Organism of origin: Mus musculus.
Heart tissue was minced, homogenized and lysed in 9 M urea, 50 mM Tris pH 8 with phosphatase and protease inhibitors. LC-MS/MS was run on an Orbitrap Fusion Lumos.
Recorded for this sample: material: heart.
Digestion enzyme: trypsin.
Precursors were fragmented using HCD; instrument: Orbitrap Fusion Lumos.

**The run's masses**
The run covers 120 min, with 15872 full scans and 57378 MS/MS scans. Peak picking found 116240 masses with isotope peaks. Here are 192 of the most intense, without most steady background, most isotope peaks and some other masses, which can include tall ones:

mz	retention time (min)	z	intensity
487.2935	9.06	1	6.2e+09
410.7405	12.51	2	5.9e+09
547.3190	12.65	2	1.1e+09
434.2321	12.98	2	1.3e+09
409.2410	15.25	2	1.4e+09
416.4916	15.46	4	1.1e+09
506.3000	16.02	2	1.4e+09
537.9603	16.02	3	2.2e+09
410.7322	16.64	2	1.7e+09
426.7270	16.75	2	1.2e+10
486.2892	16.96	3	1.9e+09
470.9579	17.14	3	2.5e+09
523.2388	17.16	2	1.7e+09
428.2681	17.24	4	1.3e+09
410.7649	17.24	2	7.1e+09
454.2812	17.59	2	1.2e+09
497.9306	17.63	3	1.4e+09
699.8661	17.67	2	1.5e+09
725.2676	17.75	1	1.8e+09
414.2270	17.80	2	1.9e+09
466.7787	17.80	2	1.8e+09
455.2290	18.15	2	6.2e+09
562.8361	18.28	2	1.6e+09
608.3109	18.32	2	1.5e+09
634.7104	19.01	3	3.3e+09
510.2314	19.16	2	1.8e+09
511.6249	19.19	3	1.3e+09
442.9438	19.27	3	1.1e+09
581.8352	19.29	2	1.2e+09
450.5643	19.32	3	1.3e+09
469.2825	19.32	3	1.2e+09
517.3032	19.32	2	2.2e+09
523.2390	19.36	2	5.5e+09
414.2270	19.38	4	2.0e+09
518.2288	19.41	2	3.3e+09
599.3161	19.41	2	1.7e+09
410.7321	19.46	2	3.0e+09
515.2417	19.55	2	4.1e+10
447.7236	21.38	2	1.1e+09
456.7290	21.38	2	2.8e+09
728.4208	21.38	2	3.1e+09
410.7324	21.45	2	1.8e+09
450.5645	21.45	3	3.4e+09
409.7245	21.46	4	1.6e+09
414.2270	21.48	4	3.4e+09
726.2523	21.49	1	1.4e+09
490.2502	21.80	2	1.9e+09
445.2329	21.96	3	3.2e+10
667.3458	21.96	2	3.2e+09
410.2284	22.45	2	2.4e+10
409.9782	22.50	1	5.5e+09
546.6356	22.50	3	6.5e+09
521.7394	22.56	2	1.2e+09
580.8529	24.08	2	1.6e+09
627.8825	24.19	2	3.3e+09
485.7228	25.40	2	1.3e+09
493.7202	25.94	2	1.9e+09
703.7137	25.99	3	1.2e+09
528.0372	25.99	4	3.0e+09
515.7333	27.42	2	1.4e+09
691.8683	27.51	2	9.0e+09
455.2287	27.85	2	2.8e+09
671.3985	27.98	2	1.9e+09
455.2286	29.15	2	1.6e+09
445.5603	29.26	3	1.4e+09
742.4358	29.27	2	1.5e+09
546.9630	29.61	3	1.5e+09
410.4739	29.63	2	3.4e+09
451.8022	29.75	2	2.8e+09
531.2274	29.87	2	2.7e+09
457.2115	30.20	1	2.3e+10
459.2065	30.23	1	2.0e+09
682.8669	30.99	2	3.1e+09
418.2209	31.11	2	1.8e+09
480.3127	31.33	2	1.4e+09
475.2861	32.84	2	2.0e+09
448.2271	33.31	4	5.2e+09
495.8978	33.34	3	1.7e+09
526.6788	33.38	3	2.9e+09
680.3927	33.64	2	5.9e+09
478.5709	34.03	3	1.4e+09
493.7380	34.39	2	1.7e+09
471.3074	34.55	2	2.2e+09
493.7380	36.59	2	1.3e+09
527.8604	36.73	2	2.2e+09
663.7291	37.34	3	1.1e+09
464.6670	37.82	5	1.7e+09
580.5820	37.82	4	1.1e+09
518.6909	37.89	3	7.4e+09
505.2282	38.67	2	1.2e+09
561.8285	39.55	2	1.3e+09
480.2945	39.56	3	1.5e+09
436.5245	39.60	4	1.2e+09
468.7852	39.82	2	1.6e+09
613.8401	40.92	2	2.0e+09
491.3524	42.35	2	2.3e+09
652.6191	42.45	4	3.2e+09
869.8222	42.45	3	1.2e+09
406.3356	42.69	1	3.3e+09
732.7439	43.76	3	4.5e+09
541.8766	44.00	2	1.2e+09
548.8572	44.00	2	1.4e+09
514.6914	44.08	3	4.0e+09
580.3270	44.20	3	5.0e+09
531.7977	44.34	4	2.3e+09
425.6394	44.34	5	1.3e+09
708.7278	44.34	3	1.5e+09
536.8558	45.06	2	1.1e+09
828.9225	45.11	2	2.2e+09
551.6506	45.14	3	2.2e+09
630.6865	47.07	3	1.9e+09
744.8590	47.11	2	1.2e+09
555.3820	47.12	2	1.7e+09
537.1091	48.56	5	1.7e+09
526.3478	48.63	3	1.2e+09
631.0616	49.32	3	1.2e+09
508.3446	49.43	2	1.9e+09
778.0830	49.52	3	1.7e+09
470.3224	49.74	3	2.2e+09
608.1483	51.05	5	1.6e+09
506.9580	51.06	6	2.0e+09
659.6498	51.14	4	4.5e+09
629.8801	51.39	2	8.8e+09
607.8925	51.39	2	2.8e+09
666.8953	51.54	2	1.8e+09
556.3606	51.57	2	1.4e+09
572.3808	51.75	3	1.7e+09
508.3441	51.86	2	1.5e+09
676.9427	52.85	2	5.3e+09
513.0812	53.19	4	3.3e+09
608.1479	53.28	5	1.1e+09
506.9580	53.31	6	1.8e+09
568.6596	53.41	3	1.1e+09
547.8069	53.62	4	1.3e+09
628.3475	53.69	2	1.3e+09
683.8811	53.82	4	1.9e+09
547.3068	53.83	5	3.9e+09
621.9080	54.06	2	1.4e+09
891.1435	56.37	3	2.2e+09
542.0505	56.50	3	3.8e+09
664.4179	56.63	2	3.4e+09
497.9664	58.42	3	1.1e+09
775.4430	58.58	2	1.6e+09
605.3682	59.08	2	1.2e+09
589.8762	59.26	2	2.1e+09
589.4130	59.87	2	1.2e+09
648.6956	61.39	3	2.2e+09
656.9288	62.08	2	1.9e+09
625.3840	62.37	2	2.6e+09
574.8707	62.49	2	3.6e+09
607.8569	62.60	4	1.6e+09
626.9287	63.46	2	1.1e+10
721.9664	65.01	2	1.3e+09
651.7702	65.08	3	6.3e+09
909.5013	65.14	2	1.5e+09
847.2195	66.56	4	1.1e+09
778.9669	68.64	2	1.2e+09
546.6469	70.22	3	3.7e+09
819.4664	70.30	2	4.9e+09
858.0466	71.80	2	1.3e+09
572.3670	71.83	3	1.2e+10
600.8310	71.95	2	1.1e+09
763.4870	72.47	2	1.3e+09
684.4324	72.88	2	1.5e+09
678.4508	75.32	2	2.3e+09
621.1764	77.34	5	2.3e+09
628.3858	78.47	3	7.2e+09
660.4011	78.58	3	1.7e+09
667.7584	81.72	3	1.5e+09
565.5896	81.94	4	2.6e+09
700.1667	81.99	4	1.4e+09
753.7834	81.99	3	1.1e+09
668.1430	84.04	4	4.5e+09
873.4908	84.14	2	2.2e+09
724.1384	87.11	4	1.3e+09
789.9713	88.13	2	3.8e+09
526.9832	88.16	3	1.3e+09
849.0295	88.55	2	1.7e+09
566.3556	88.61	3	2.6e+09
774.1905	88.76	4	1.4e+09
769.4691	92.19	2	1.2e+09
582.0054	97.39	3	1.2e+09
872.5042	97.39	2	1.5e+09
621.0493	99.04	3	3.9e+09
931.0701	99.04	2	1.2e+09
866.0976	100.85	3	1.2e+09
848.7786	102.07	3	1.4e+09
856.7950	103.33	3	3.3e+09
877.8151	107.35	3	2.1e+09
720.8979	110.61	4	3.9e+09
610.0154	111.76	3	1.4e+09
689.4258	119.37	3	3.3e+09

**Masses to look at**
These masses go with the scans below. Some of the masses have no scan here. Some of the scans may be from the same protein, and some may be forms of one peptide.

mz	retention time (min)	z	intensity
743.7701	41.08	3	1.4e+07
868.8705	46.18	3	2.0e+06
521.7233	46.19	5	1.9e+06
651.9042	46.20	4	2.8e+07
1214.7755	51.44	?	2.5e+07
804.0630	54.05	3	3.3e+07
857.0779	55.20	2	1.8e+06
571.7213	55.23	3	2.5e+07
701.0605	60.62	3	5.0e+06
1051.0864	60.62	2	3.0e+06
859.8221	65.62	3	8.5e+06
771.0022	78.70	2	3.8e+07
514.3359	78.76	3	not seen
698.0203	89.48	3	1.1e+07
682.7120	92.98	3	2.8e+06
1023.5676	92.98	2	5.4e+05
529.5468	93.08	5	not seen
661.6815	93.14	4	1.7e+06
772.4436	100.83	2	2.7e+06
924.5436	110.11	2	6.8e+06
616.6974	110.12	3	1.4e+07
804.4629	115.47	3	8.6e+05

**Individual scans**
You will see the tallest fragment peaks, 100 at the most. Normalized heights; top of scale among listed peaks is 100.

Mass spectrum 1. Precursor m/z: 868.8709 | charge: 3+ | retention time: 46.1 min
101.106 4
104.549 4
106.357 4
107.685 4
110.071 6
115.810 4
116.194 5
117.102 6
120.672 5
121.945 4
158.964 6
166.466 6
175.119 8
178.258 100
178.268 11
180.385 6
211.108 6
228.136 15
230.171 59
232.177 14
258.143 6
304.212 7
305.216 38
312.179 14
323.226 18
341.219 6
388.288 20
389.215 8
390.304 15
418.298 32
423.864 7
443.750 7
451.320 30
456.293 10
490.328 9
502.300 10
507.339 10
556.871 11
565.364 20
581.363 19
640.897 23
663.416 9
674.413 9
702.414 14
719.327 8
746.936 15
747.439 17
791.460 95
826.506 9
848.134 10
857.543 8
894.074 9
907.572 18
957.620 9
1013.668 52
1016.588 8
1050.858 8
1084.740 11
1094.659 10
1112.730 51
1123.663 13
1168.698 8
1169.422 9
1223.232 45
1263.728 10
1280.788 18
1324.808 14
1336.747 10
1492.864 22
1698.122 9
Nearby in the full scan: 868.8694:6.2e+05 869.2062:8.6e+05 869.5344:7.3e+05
Candidate: (+304.21)-LYK(+304.21)VPDGK(+304.21)PENK(+304.21)
Estimated probability: 0.99
Competing matches: none found
From: Inorganic pyrophosphatase 2, mitochondrial (Ppa2, Q91VM9)
Fragment annotation:
791.460  y(4)
1013.668  b(3)
1112.730  b(4)
305.216  cleaved tag
418.298  b(1)
451.320  y(1)
640.897  y(6)(2+)
1492.864  y(8)
565.364  y(2)
581.363  b(2)
907.572  b(8)(2+)
1280.788  y(6)
747.439  y(8)(2+)+i
390.304  a(1)
746.936  y(8)(2+)
1324.808  b(6)
702.414  internal PDGK(+304.21)
1084.740  a(4)
556.871  b(4)(2+)
507.339  b(3)(2+)

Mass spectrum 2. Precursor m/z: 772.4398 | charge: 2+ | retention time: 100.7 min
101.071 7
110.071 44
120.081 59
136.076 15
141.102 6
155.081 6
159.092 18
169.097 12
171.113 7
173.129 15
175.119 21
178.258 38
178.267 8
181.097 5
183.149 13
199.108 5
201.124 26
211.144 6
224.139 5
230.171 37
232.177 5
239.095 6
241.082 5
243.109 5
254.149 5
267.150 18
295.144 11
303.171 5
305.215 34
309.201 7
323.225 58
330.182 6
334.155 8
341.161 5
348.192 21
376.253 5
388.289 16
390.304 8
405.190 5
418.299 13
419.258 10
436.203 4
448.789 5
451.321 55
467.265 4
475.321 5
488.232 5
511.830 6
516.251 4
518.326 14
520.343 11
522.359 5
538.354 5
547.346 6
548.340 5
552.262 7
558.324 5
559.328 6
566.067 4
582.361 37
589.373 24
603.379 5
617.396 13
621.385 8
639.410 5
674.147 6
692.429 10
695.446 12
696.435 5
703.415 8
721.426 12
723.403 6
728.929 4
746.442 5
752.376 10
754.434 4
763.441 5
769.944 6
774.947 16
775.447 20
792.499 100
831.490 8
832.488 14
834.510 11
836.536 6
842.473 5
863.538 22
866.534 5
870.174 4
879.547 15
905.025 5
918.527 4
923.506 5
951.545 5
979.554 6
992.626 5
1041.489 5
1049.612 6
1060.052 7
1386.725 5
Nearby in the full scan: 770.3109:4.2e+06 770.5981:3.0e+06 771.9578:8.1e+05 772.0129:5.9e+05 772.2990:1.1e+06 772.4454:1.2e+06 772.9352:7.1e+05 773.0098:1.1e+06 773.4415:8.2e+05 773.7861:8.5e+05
Candidate: TVFFWAPIMK(+304.21)
Estimated probability: 0.99
Competing matches: none found
From: Mitochondrial pyruvate carrier 2 (Mpc2, Q9D023)
Fragment annotation:
792.499  y(4)
120.081  immonium F
451.321  y(1)
582.361  y(2)
305.215  cleaved tag
201.124  b(2)
863.538  y(5)
348.192  b(3)
159.092  immonium W
173.129  a(2)
695.446  y(3)
752.376  b(6)
552.262  internal FFWA
1049.612  y(6)
330.182  b(3)-H2O
405.190  internal FWA

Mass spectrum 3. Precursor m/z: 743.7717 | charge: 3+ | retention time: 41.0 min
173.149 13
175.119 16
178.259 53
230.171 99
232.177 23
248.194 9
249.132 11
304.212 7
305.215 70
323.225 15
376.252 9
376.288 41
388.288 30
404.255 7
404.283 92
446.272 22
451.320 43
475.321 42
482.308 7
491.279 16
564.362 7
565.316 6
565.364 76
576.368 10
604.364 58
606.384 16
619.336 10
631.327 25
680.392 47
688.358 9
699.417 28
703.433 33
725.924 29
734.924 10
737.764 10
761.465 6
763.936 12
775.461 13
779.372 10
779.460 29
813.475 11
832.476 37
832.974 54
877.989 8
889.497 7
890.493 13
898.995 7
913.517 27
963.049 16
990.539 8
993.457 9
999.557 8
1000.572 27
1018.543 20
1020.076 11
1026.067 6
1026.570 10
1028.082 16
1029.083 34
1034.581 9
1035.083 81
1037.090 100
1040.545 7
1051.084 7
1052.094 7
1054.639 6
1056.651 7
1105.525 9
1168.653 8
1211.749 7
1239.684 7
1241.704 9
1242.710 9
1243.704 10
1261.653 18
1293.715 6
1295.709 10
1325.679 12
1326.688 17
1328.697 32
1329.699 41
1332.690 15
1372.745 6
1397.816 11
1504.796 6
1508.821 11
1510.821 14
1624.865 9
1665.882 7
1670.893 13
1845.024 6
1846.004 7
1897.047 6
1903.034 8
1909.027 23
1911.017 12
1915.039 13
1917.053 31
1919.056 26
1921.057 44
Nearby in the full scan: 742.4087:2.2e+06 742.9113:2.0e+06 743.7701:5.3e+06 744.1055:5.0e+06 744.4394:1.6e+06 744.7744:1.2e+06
Candidate: (+304.21)-VAEVEGEK(+304.21)VDNK(+304.21)
Estimated probability: 0.99
Competing matches: none found
From: Mitochondrial proton/calcium exchanger protein (Letm1, Q9Z2I0)
Fragment annotation:
404.283  b(1)
565.364  y(2)
305.215  cleaved tag
604.364  b(3)
832.974  b(10)(2+)
680.392  y(3)
451.320  y(1)
475.321  b(2)
376.288  a(1)
832.476  b(5)
703.433  b(4)
725.924  b(8)(2+)
779.460  y(4)
699.417  y(7)(2+)
913.517  y(11)(2+)
1018.543  b(7)
606.384  y(5)(2+)
775.461  b(9)(2+)
763.936  y(8)(2+)
1397.816  y(7)
813.475  y(9)(2+)
576.368  a(3)
737.764  p-H2O(3+)
877.989  y(10)(2+)
990.539  a(7)
889.497  b(6)

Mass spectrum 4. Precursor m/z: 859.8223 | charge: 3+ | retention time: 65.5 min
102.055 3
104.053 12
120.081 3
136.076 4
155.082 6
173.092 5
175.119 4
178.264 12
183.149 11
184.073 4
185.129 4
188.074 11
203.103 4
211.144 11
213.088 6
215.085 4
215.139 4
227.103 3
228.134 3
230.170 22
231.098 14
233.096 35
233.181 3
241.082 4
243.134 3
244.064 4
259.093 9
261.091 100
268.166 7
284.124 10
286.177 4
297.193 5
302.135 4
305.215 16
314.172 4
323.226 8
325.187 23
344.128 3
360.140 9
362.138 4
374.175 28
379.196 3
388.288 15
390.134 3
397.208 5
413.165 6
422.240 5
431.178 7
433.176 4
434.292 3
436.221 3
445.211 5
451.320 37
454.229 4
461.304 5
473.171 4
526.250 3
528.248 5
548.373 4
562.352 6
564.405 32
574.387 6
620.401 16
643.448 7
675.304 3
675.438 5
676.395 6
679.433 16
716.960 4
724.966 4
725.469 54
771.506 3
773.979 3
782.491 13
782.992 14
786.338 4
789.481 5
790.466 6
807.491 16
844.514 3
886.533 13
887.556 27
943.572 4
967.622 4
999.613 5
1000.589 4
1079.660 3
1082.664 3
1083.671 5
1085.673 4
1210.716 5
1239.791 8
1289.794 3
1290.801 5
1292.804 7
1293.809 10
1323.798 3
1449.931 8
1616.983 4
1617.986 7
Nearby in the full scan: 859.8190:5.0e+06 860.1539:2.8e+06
Candidate: MEIATEEPLNPIK(+304.21)QDIK(+304.21)
Estimated probability: 0.99
Competing matches: none found
From: Inorganic pyrophosphatase 2, mitochondrial (Ppa2, Q91VM9)
Fragment annotation:
261.091  b(2)
725.469  y(7)(2+)
451.320  y(1)
233.096  a(2)
564.405  y(2)
374.175  b(3)
887.556  y(10)(2+)
325.187  internal PLN
620.401  y(5)(2+)
305.215  cleaved tag
807.491  y(4)
679.433  y(3)
231.098  internal TE
782.992  y(8)(2+)+i
886.533  internal PIK(+304.21)QD
782.491  y(8)(2+)
104.053  immonium M
183.149  internal PL-CO
211.144  internal PL
284.124  internal ATE-H2O
259.093  internal EE
360.140  internal TEE
1449.931  y(7)
1239.791  y(5)
643.448  internal PIK(+304.21)
268.166  internal IAT-H2O
431.178  internal ATEE
790.466  y(4)-NH3
676.395  internal K(+304.21)QD
155.082  internal AT-H2O
213.088  internal TE-H2O
445.211  b(4)
173.092  internal AT
789.481  y(4)-H2O
422.240  internal PLNP
528.248  b(5)-H2O
999.613  internal PIK(+304.21)QDI
967.622  internal PLNPIK(+304.21)
185.129  internal IA
716.960  y(7)-NH3(2+)
203.103  internal TE-CO
302.135  internal ATE
314.172  internal EIA
215.139  internal EI-CO
241.082  internal EE-H2O
943.572  y(11)-NH3(2+)
454.229  internal EPLN
786.338  b(7)-H2O
286.177  internal IAT
773.979  y(8)-NH3(2+)
228.134  internal LN
227.103  internal EP
771.506  internal PIK(+304.21)Q
102.055  immonium E
243.134  internal EI
434.292  y(1)-NH3
675.304  b(6)

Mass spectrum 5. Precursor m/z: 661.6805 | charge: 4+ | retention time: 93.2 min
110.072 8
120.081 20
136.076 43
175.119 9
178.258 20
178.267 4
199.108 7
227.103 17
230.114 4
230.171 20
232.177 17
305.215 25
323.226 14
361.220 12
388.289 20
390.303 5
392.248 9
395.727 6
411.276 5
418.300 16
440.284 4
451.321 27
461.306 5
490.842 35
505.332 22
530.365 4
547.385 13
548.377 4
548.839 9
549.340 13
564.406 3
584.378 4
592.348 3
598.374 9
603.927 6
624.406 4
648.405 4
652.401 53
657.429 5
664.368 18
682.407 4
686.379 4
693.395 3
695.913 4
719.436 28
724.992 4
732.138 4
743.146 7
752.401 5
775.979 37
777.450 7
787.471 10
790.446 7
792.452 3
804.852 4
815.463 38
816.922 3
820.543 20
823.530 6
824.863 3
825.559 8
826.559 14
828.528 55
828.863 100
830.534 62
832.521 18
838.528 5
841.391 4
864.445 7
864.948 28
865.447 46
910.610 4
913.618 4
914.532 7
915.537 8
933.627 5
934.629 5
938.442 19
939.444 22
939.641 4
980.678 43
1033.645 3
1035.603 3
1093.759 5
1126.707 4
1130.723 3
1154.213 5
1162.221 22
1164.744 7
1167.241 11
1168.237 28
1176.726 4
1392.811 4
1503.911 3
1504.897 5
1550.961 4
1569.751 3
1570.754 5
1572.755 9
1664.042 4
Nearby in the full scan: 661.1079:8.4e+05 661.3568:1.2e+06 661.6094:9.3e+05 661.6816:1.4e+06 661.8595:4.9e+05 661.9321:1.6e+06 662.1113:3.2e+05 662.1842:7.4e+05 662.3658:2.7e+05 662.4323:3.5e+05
Candidate: (+304.21)-LMDK(+304.21)VELLLPK(+304.21)K(+304.21)
Estimated probability: 0.99
Competing matches: none found
From: Mitochondrial pyruvate carrier 2 (Mpc2, Q9D023)
Fragment annotation:
980.678  y(3)
775.979  b(8)(2+)
490.842  y(3)(2+)
719.436  b(7)(2+)
451.321  y(1)
305.215  cleaved tag
664.368  b(3)
832.521  b(9)(2+)
418.300  b(1)
549.340  b(2)
547.385  y(4)(2+)
598.374  b(5)(2+)
548.839  b(4)(2+)
603.927  y(5)(2+)
657.429  p-NH3(4+)
1093.759  y(4)
390.303  a(1)
724.992  y(7)(2+)
1550.961  b(8)
1664.042  b(9)
Probably co-isolated: (+304.21)-SIFYVPEMK(+304.21)PSMFDVSR, 4+, precursor 661.11. Ions: y(1) 175.119, y(3) 361.220, b(2) 505.332, b(3) 652.401, b(4) 815.463, y(7) 841.391, b(5) 914.532, y(8) 938.442

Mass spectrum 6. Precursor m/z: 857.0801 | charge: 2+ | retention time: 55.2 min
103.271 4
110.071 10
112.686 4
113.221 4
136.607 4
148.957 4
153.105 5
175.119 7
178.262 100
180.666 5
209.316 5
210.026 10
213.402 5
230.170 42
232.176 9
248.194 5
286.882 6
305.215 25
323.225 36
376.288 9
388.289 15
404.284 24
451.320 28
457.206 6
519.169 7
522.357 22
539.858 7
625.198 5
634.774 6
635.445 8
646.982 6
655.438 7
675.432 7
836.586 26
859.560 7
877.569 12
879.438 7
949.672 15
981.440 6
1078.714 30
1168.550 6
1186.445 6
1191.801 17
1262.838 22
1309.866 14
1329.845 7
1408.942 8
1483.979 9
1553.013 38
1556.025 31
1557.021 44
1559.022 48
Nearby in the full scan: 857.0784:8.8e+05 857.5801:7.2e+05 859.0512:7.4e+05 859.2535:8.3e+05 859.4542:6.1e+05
Candidate: (+304.21)-VK(+304.21)LELAK(+304.21)
Estimated probability: 0.99
Competing matches: none found
From: Mitochondrial proton/calcium exchanger protein (Letm1, Q9Z2I0)
Fragment annotation:
1078.714  b(4)
451.320  y(1)
836.586  b(2)
305.215  cleaved tag
404.284  b(1)
522.357  y(2)
1262.838  b(6)
1191.801  b(5)
949.672  b(3)
1309.866  y(6)
877.569  y(5)
376.288  a(1)
635.445  y(3)
655.438  y(6)(2+)
539.858  b(4)(2+)
859.560  y(5)-H2O

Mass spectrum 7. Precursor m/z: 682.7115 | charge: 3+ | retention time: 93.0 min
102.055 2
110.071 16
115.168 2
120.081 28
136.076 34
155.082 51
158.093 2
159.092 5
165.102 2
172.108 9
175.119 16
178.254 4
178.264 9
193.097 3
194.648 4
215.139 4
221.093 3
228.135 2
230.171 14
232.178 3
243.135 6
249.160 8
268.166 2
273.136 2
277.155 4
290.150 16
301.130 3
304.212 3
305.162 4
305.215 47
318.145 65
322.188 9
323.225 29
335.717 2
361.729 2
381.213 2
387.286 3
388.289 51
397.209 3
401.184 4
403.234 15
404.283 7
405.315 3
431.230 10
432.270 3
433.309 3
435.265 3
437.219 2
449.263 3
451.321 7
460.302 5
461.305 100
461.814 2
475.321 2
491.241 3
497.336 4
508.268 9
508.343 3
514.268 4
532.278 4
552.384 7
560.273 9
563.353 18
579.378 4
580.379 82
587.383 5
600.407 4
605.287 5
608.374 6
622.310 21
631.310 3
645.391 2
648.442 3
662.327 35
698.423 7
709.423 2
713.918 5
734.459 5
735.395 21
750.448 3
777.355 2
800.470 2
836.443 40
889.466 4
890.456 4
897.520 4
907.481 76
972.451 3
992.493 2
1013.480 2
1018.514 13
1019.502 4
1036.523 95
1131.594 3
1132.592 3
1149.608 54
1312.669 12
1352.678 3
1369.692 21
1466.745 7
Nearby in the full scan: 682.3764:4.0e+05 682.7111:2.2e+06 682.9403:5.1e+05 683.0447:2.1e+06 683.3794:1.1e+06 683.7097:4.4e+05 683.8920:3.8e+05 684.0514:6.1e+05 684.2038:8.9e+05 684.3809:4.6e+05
Candidate: FK(+304.21)PGYLEATLNWFR
Estimated probability: 0.99
Competing matches: none found
From: Inorganic pyrophosphatase 2, mitochondrial (Ppa2, Q91VM9)
Fragment annotation:
1036.523  y(8)
580.379  b(2)
907.481  y(7)
318.145  internal PGY
1149.608  y(9)
155.082  internal PG
305.215  cleaved tag
836.443  y(6)
136.076  immonium Y
120.081  immonium F
1369.692  y(11)
622.310  y(4)
735.395  y(5)
563.353  b(2)-NH3
175.119  y(1)
1018.514  y(8)-H2O
1312.669  y(10)
431.230  internal PGYL
322.188  y(2)
560.273  internal PGYLE
508.268  y(3)
249.160  internal YL-CO
1466.745  y(12)
552.384  a(2)
243.135  internal LE
605.287  y(4)-NH3
159.092  immonium W
587.383  internal K(+304.21)PG
734.459  b(4)
889.466  y(7)-H2O
305.162  y(2)-NH3
890.456  y(7)-NH3
215.139  internal TL
1019.502  y(8)-NH3
277.155  internal YL
897.520  b(5)
193.097  internal GY-CO
449.263  b(5)(2+)
491.241  y(3)-NH3
631.310  internal PGYLEA
1352.678  y(11)-NH3
1132.592  y(9)-H2O+i
221.093  internal GY
301.130  internal NW
750.448  internal K(+304.21)PGY
1131.594  y(9)-H2O
273.136  internal NW-CO
158.093  y(1)-NH3
228.135  internal LN
102.055  immonium E

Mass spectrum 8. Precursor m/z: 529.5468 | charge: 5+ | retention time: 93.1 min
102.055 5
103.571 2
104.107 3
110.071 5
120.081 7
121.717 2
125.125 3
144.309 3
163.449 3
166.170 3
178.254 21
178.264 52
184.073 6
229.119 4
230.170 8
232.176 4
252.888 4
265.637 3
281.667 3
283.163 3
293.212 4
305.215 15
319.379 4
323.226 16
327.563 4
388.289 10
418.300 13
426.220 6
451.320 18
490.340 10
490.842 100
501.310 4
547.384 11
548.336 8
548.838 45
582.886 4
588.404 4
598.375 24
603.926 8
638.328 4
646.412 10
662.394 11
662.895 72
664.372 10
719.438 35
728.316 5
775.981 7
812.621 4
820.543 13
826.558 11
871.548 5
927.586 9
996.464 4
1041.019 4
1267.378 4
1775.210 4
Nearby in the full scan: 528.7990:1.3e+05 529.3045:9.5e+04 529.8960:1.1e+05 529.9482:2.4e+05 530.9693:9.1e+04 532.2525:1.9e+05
Same neutral mass as scan 5, in a different charge state and at about the same time. The peaks in common include that scan's b(4)(2+), b(5)(2+), b(7)(2+), b(8)(2+), y(1), y(3)(2+), y(4)(2+) and y(5)(2+).
Candidate: (+304.21)-LMDK(+304.21)VELLLPK(+304.21)K(+304.21)
Estimated probability: 0.99
Competing matches: none found
From: Mitochondrial pyruvate carrier 2 (Mpc2, Q9D023)
Fragment annotation:
490.842  y(3)(2+)
662.895  b(6)(2+)
548.838  b(4)(2+)
719.438  b(7)(2+)
598.375  b(5)(2+)
451.320  y(1)
305.215  cleaved tag
418.300  b(1)
547.384  y(4)(2+)
664.372  b(3)
548.336  internal DK(+304.21)
603.926  y(5)(2+)
775.981  b(8)(2+)
102.055  immonium E
327.563  y(3)(3+)
229.119  internal VE

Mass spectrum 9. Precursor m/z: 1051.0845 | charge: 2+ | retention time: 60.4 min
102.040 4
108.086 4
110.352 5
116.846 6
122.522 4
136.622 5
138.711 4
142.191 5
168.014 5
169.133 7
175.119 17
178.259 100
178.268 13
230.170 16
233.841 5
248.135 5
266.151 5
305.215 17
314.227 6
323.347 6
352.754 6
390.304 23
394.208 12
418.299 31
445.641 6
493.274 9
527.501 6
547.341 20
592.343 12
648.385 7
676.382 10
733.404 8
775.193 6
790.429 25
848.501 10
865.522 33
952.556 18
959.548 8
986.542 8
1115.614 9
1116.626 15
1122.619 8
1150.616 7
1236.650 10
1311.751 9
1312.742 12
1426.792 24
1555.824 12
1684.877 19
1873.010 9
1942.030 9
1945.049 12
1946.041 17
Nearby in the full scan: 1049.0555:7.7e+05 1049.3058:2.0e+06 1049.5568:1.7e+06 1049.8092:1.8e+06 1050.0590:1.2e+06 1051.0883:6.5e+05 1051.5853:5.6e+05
Candidate: (+304.21)-LEEGGPVYSPPAQVVVR
Estimated probability: 0.99
Competing matches: none found
From: Mitochondrial proton/calcium exchanger protein (Letm1, Q9Z2I0)
Fragment annotation:
865.522  y(8)
418.299  b(1)
790.429  b(5)
390.304  a(1)
547.341  b(2)
952.556  y(9)
175.119  y(1)
305.215  cleaved tag
394.208  internal PPAQ
592.343  internal PPAQVV
676.382  b(3)
1236.650  b(9)
848.501  y(8)-NH3
1311.751  y(12)
1115.614  y(10)
493.274  internal PPAQV
986.542  b(7)
733.404  b(4)
648.385  a(3)
266.151  internal PPA

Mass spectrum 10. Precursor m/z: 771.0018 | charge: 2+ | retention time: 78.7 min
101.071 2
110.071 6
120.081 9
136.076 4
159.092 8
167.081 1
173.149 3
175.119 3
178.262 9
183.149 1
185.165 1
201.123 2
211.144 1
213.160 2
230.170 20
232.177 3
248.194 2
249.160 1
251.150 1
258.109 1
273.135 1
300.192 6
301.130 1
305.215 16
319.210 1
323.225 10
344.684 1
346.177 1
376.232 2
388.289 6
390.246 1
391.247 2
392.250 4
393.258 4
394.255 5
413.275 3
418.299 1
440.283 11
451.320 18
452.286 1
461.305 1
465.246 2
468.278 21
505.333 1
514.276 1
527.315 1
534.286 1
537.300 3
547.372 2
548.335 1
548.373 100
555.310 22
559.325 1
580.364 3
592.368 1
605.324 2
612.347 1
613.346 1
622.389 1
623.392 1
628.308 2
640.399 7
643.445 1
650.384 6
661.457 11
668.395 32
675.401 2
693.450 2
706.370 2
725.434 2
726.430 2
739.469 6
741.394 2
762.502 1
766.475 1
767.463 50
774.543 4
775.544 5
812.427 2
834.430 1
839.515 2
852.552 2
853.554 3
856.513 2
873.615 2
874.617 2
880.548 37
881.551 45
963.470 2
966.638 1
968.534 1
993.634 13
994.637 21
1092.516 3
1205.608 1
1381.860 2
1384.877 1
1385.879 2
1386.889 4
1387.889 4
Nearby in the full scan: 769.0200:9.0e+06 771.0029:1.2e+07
Candidate: (+304.21)-YSLVIIPK(+304.21)
Estimated probability: 0.99
Competing matches: none found
From: Mitochondrial pyruvate carrier 2 (Mpc2, Q9D023)
Fragment annotation:
548.373  y(2)
767.463  b(4)
880.548  b(5)
668.395  b(3)
555.310  b(2)
468.278  b(1)
451.320  y(1)
305.215  cleaved tag
993.634  b(6)
661.457  y(3)
440.283  a(1)
640.399  a(3)
300.192  internal SLV
739.469  a(4)
650.384  b(3)-H2O
136.076  immonium Y
774.543  y(4)
537.300  b(2)-H2O
413.275  internal SLVI
852.552  a(5)
201.123  internal SL
873.615  y(5)
213.160  internal LV
211.144  internal IP
183.149  internal IP-CO
527.315  a(2)
643.445  y(3)-H2O
185.165  internal LV-CO

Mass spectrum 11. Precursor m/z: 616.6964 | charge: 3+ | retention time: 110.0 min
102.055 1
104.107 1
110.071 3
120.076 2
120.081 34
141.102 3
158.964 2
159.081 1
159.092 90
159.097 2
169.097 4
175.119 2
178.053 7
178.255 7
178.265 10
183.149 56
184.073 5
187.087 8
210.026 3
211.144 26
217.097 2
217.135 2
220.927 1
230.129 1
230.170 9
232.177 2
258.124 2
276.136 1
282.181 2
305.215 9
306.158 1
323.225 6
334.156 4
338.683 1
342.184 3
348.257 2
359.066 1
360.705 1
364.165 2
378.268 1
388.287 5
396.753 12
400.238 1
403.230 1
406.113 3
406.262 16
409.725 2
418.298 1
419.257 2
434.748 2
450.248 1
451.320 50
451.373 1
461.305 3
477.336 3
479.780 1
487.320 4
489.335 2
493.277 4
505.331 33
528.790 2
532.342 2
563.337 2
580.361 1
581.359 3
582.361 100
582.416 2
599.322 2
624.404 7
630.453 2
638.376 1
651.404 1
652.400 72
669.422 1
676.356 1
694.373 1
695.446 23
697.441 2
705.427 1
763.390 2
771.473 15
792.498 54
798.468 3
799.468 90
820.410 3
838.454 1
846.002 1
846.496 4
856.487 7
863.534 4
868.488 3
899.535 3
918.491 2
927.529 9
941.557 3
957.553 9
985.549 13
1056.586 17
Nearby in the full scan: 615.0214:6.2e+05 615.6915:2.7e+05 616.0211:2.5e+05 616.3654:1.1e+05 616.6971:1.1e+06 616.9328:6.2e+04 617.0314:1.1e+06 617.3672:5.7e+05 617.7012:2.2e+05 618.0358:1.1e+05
Relative to scan 2, the neutral mass is about 304.20 Da heavier. The peaks in common include scan 2's y(1), y(2), y(3), y(4) and y(5). Moved by the same mass: scan 2's b(2) to 505.331, b(3) to 652.400, b(6) to 1056.586.
Candidate: (+304.21)-TVFFWAPIMK(+304.21)
Estimated probability: 0.99
Competing matches: none found
From: Mitochondrial pyruvate carrier 2 (Mpc2, Q9D023)
Fragment annotation:
582.361  y(2)
799.468  b(4)
159.092  immonium W
652.400  b(3)
183.149  internal PI-CO
792.498  y(4)
451.320  y(1)
120.081  immonium F
505.331  b(2)
211.144  internal PI
695.446  y(3)
1056.586  b(6)
406.262  b(1)
771.473  a(4)
985.549  b(5)
396.753  y(4)(2+)
305.215  cleaved tag
957.553  a(5)
624.404  a(3)
334.156  internal FW
487.320  b(2)-H2O
169.097  internal AP
863.534  y(5)
477.336  a(2)
141.102  internal AP-CO
342.184  internal PIM
282.181  internal API
258.124  internal WA
306.158  internal FW-CO
378.268  a(1)
230.129  internal WA-CO

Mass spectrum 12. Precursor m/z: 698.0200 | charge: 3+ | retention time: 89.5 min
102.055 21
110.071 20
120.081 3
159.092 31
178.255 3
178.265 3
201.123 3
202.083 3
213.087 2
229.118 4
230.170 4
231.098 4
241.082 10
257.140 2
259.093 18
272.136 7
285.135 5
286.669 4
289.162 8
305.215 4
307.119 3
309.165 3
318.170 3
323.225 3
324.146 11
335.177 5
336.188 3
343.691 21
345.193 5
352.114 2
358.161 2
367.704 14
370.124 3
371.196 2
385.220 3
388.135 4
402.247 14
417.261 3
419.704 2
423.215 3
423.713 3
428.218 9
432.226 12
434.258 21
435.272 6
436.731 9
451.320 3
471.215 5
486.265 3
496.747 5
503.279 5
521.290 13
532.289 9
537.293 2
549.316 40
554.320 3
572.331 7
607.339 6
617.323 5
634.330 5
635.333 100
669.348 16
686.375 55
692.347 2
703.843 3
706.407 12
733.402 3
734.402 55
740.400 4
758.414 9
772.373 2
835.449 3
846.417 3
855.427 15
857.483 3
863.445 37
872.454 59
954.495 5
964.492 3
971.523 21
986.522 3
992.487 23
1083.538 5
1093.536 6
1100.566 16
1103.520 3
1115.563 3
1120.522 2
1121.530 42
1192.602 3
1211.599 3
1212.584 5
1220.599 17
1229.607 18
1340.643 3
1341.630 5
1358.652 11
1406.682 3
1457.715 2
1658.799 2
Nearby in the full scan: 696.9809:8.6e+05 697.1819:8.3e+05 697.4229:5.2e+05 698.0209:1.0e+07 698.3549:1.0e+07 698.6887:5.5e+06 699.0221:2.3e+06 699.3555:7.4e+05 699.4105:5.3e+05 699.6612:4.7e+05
Candidate: (+304.21)-ESNVEEEVWHFLRN
Estimated probability: 0.99
Competing matches: none found
From: Inorganic pyrophosphatase 2, mitochondrial (Ppa2, Q91VM9)
Fragment annotation:
635.333  b(3)
872.454  y(6)
734.402  b(4)
686.375  y(5)
1121.530  b(7)
549.316  y(4)
863.445  b(5)
159.092  immonium W
992.487  b(6)
971.523  y(7)
102.055  immonium E
343.691  y(5)(2+)
434.258  b(1)
110.071  immonium H
1229.607  y(9)
259.093  internal EE
1220.599  b(8)
669.348  y(5)-NH3
1100.566  y(8)
855.427  y(6)-NH3
402.247  y(3)
521.290  b(2)
706.407  a(4)
324.146  internal WH
1358.652  y(10)
241.082  internal EE-H2O
532.289  y(4)-NH3
436.731  y(6)(2+)
428.218  y(6)-NH3(2+)
289.162  y(2)
272.136  y(2)-NH3
607.339  a(3)
1093.536  a(7)
503.279  b(2)-H2O
954.495  y(7)-NH3
335.177  y(5)-NH3(2+)
285.135  internal HF
617.323  b(3)-H2O
1212.584  y(9)-NH3
471.215  internal WHF
1341.630  y(10)-NH3
1083.538  y(8)-NH3
229.118  internal VE
305.215  cleaved tag
231.098  internal EE-CO
388.135  internal EEE
554.320  internal HFLR
370.124  internal EEE-H2O
846.417  b(5)-NH3
835.449  a(5)
964.492  a(6)
1211.599  y(9)-H2O
120.081  immonium F
1192.602  a(8)
423.215  internal VWH
417.261  internal FLR
201.123  internal VE-CO
1340.643  y(10)-H2O
486.265  y(7)(2+)
385.220  y(3)-NH3
202.083  internal SN
1406.682  b(9)
1103.520  b(7)-H2O
257.140  internal HF-CO
358.161  internal VEE
772.373  b(10)(2+)
1457.715  y(11)
692.347  p-NH3(3+)
1658.799  y(13)

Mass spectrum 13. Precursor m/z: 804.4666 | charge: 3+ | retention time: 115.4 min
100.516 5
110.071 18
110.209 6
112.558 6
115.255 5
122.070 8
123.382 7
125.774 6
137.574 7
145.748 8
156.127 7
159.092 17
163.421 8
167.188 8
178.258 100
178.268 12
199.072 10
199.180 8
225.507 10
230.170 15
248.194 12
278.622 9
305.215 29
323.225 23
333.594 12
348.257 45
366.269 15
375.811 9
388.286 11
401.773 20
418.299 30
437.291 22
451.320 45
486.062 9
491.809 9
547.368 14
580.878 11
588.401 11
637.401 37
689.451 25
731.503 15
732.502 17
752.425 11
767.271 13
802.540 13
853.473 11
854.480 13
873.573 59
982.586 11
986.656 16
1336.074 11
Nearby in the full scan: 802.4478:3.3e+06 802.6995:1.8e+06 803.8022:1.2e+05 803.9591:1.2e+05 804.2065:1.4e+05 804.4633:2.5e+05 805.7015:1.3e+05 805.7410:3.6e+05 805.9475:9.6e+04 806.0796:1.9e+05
Candidate: (+304.21)-ILGTLALIDQSETDWK(+304.21)
Estimated probability: 0.99
Competing matches: none found
From: Inorganic pyrophosphatase 2, mitochondrial (Ppa2, Q91VM9)
Fragment annotation:
873.573  b(6)
451.320  y(1)
637.401  y(2)
418.299  b(1)
305.215  cleaved tag
689.451  b(4)
159.092  immonium W
986.656  b(7)
802.540  b(5)
588.401  b(3)
853.473  y(4)
752.425  y(3)

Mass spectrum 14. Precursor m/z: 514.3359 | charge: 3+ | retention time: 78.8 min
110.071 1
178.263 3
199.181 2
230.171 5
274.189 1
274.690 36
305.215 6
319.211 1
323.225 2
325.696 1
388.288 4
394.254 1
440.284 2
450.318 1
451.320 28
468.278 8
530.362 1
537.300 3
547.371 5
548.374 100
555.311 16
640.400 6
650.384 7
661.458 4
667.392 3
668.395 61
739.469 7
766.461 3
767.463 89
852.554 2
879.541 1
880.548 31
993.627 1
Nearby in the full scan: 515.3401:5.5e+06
Same neutral mass as scan 10, in a different charge state and at about the same time. The peaks in common include scan 10's b(2), b(3), b(4), b(5), b(6), y(1), y(2) and y(3).
Candidate: (+304.21)-YSLVIIPK(+304.21)
Estimated probability: 0.99
Competing matches: none found
From: Mitochondrial pyruvate carrier 2 (Mpc2, Q9D023)
Fragment annotation:
548.374  y(2)
767.463  b(4)
668.395  b(3)
274.690  y(2)(2+)
880.548  b(5)
451.320  y(1)
555.311  b(2)
468.278  b(1)
650.384  b(3)-H2O
739.469  a(4)
305.215  cleaved tag
640.400  a(3)
661.458  y(3)
537.300  b(2)-H2O
852.554  a(5)
440.284  a(1)
993.627  b(6)
530.362  y(2)-H2O

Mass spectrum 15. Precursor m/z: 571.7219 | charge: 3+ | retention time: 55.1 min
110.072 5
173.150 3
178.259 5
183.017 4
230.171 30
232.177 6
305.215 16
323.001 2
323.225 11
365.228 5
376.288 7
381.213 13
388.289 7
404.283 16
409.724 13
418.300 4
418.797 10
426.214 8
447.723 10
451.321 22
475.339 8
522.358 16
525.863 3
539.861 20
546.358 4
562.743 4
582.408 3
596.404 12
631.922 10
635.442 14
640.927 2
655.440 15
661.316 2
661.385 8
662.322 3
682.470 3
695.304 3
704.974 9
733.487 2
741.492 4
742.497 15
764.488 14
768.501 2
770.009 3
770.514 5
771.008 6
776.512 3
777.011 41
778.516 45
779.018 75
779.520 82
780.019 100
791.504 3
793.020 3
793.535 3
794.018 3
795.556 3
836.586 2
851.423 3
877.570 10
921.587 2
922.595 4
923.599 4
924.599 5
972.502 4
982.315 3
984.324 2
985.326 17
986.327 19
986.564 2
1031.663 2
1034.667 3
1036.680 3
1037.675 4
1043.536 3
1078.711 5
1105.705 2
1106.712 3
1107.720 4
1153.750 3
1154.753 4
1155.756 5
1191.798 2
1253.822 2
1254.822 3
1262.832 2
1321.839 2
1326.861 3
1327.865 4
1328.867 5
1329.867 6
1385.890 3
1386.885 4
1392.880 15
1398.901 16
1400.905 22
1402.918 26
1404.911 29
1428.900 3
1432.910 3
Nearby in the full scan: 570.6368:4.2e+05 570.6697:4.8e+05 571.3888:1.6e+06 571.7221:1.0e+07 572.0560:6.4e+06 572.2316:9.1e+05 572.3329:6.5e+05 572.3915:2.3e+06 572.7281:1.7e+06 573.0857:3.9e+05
The same neutral mass as scan 6, at another charge and at about the same time. Recurring here: that scan's b(4)(2+), b(5), b(6), y(1), y(2), y(3), y(5) and y(6)(2+).
Candidate: (+304.21)-VK(+304.21)LELAK(+304.21)
Estimated probability: 0.99
Competing matches: none found
From: Mitochondrial proton/calcium exchanger protein (Letm1, Q9Z2I0)
Fragment annotation:
451.321  y(1)
539.861  b(4)(2+)
404.283  b(1)
305.215  cleaved tag
522.358  y(2)
655.440  y(6)(2+)
764.488  y(4)
635.442  y(3)
596.404  b(5)(2+)
631.922  b(6)(2+)
877.570  y(5)
418.797  b(2)(2+)
475.339  b(3)(2+)
376.288  a(1)
1078.711  b(4)
1262.832  b(6)
1191.798  b(5)
836.586  b(2)

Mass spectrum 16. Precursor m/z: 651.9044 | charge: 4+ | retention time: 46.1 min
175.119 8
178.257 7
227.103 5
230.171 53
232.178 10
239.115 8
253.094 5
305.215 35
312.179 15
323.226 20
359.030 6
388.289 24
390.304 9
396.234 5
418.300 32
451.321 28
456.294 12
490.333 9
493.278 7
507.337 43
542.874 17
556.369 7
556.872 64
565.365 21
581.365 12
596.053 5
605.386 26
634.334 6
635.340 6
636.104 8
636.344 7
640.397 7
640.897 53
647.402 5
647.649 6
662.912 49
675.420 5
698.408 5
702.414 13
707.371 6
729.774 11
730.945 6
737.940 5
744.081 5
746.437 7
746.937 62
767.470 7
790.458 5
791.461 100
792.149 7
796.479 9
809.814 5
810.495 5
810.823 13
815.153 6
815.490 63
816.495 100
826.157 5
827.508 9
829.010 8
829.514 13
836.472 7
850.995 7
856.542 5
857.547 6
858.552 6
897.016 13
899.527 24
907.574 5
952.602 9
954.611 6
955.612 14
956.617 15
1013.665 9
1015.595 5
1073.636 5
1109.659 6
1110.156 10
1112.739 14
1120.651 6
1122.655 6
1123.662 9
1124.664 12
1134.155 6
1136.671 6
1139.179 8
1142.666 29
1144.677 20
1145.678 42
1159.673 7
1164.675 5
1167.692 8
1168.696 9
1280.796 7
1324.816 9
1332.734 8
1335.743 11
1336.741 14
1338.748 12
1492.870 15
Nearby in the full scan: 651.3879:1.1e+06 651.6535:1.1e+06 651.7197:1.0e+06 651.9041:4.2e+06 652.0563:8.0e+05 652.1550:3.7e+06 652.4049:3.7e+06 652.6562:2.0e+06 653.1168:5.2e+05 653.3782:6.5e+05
The same neutral mass as scan 1, in a different charge state and at about the same time. The peaks in common include that scan's b(8)(2+), y(1), y(2), y(4), y(6), y(6)(2+), y(8) and y(8)(2+).
Candidate: (+304.21)-LYK(+304.21)VPDGK(+304.21)PENK(+304.21)
Estimated probability: 0.99
Competing matches: none found
From: Inorganic pyrophosphatase 2, mitochondrial (Ppa2, Q91VM9)
Fragment annotation:
791.461  y(4)
556.872  b(4)(2+)
746.937  y(8)(2+)
640.897  y(6)(2+)
662.912  b(6)(2+)
507.337  b(3)(2+)
305.215  cleaved tag
418.300  b(1)
451.321  y(1)
565.365  y(2)
1492.870  y(8)
1112.739  b(4)
702.414  internal PDGK(+304.21)
581.365  b(2)
729.774  y(11)(3+)
1013.665  b(3)
796.479  y(9)(2+)
390.304  a(1)
1324.816  b(6)
1280.796  y(6)
647.649  p-NH3(4+)
396.234  y(4)(2+)
907.574  b(8)(2+)
675.420  y(10)(3+)
647.402  p-H2O(4+)
698.408  y(7)(2+)

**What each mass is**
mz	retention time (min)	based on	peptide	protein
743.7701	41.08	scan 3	(+304.21)-VAEVEGEK(+304.21)VDNK(+304.21)	Letm1
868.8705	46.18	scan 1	(+304.21)-LYK(+304.21)VPDGK(+304.21)PENK(+304.21)	Ppa2
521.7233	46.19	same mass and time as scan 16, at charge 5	(+304.21)-LYK(+304.21)VPDGK(+304.21)PENK(+304.21)	Ppa2
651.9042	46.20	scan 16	(+304.21)-LYK(+304.21)VPDGK(+304.21)PENK(+304.21)	Ppa2
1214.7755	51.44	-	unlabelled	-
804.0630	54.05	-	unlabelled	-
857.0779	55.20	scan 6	(+304.21)-VK(+304.21)LELAK(+304.21)	Letm1
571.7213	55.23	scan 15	(+304.21)-VK(+304.21)LELAK(+304.21)	Letm1
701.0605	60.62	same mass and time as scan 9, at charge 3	(+304.21)-LEEGGPVYSPPAQVVVR	Letm1
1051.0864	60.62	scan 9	(+304.21)-LEEGGPVYSPPAQVVVR	Letm1
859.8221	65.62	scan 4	MEIATEEPLNPIK(+304.21)QDIK(+304.21)	Ppa2
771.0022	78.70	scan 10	(+304.21)-YSLVIIPK(+304.21)	Mpc2
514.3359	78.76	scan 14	(+304.21)-YSLVIIPK(+304.21)	Mpc2
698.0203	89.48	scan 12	(+304.21)-ESNVEEEVWHFLRN	Ppa2
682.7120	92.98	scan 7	FK(+304.21)PGYLEATLNWFR	Ppa2
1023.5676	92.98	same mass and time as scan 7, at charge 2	FK(+304.21)PGYLEATLNWFR	Ppa2
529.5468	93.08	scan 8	(+304.21)-LMDK(+304.21)VELLLPK(+304.21)K(+304.21)	Mpc2
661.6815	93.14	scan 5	(+304.21)-LMDK(+304.21)VELLLPK(+304.21)K(+304.21)	Mpc2
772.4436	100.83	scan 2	TVFFWAPIMK(+304.21)	Mpc2
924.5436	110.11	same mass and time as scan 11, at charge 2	(+304.21)-TVFFWAPIMK(+304.21)	Mpc2
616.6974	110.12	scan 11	(+304.21)-TVFFWAPIMK(+304.21)	Mpc2
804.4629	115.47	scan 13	(+304.21)-ILGTLALIDQSETDWK(+304.21)	Ppa2

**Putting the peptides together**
- Scans 1, 4, 7, 12, 13 and 16: 5 peptides of Inorganic pyrophosphatase 2, mitochondrial (Ppa2, Q91VM9). These scans cover residues 101-117, 183-198, 221-246 and 317-330 of its 330 residues.
- Scans 2, 5, 8, 10, 11 and 14: 3 peptides of Mitochondrial pyruvate carrier 2 (Mpc2, Q9D023). These scans cover residues 16-27, 40-49 and 85-92 of its 127 residues.
- Scans 3, 6, 9 and 15: 3 peptides of Mitochondrial proton/calcium exchanger protein (Letm1, Q9Z2I0). These scans cover residues 133-149, 255-261 and 451-462 of its 738 residues.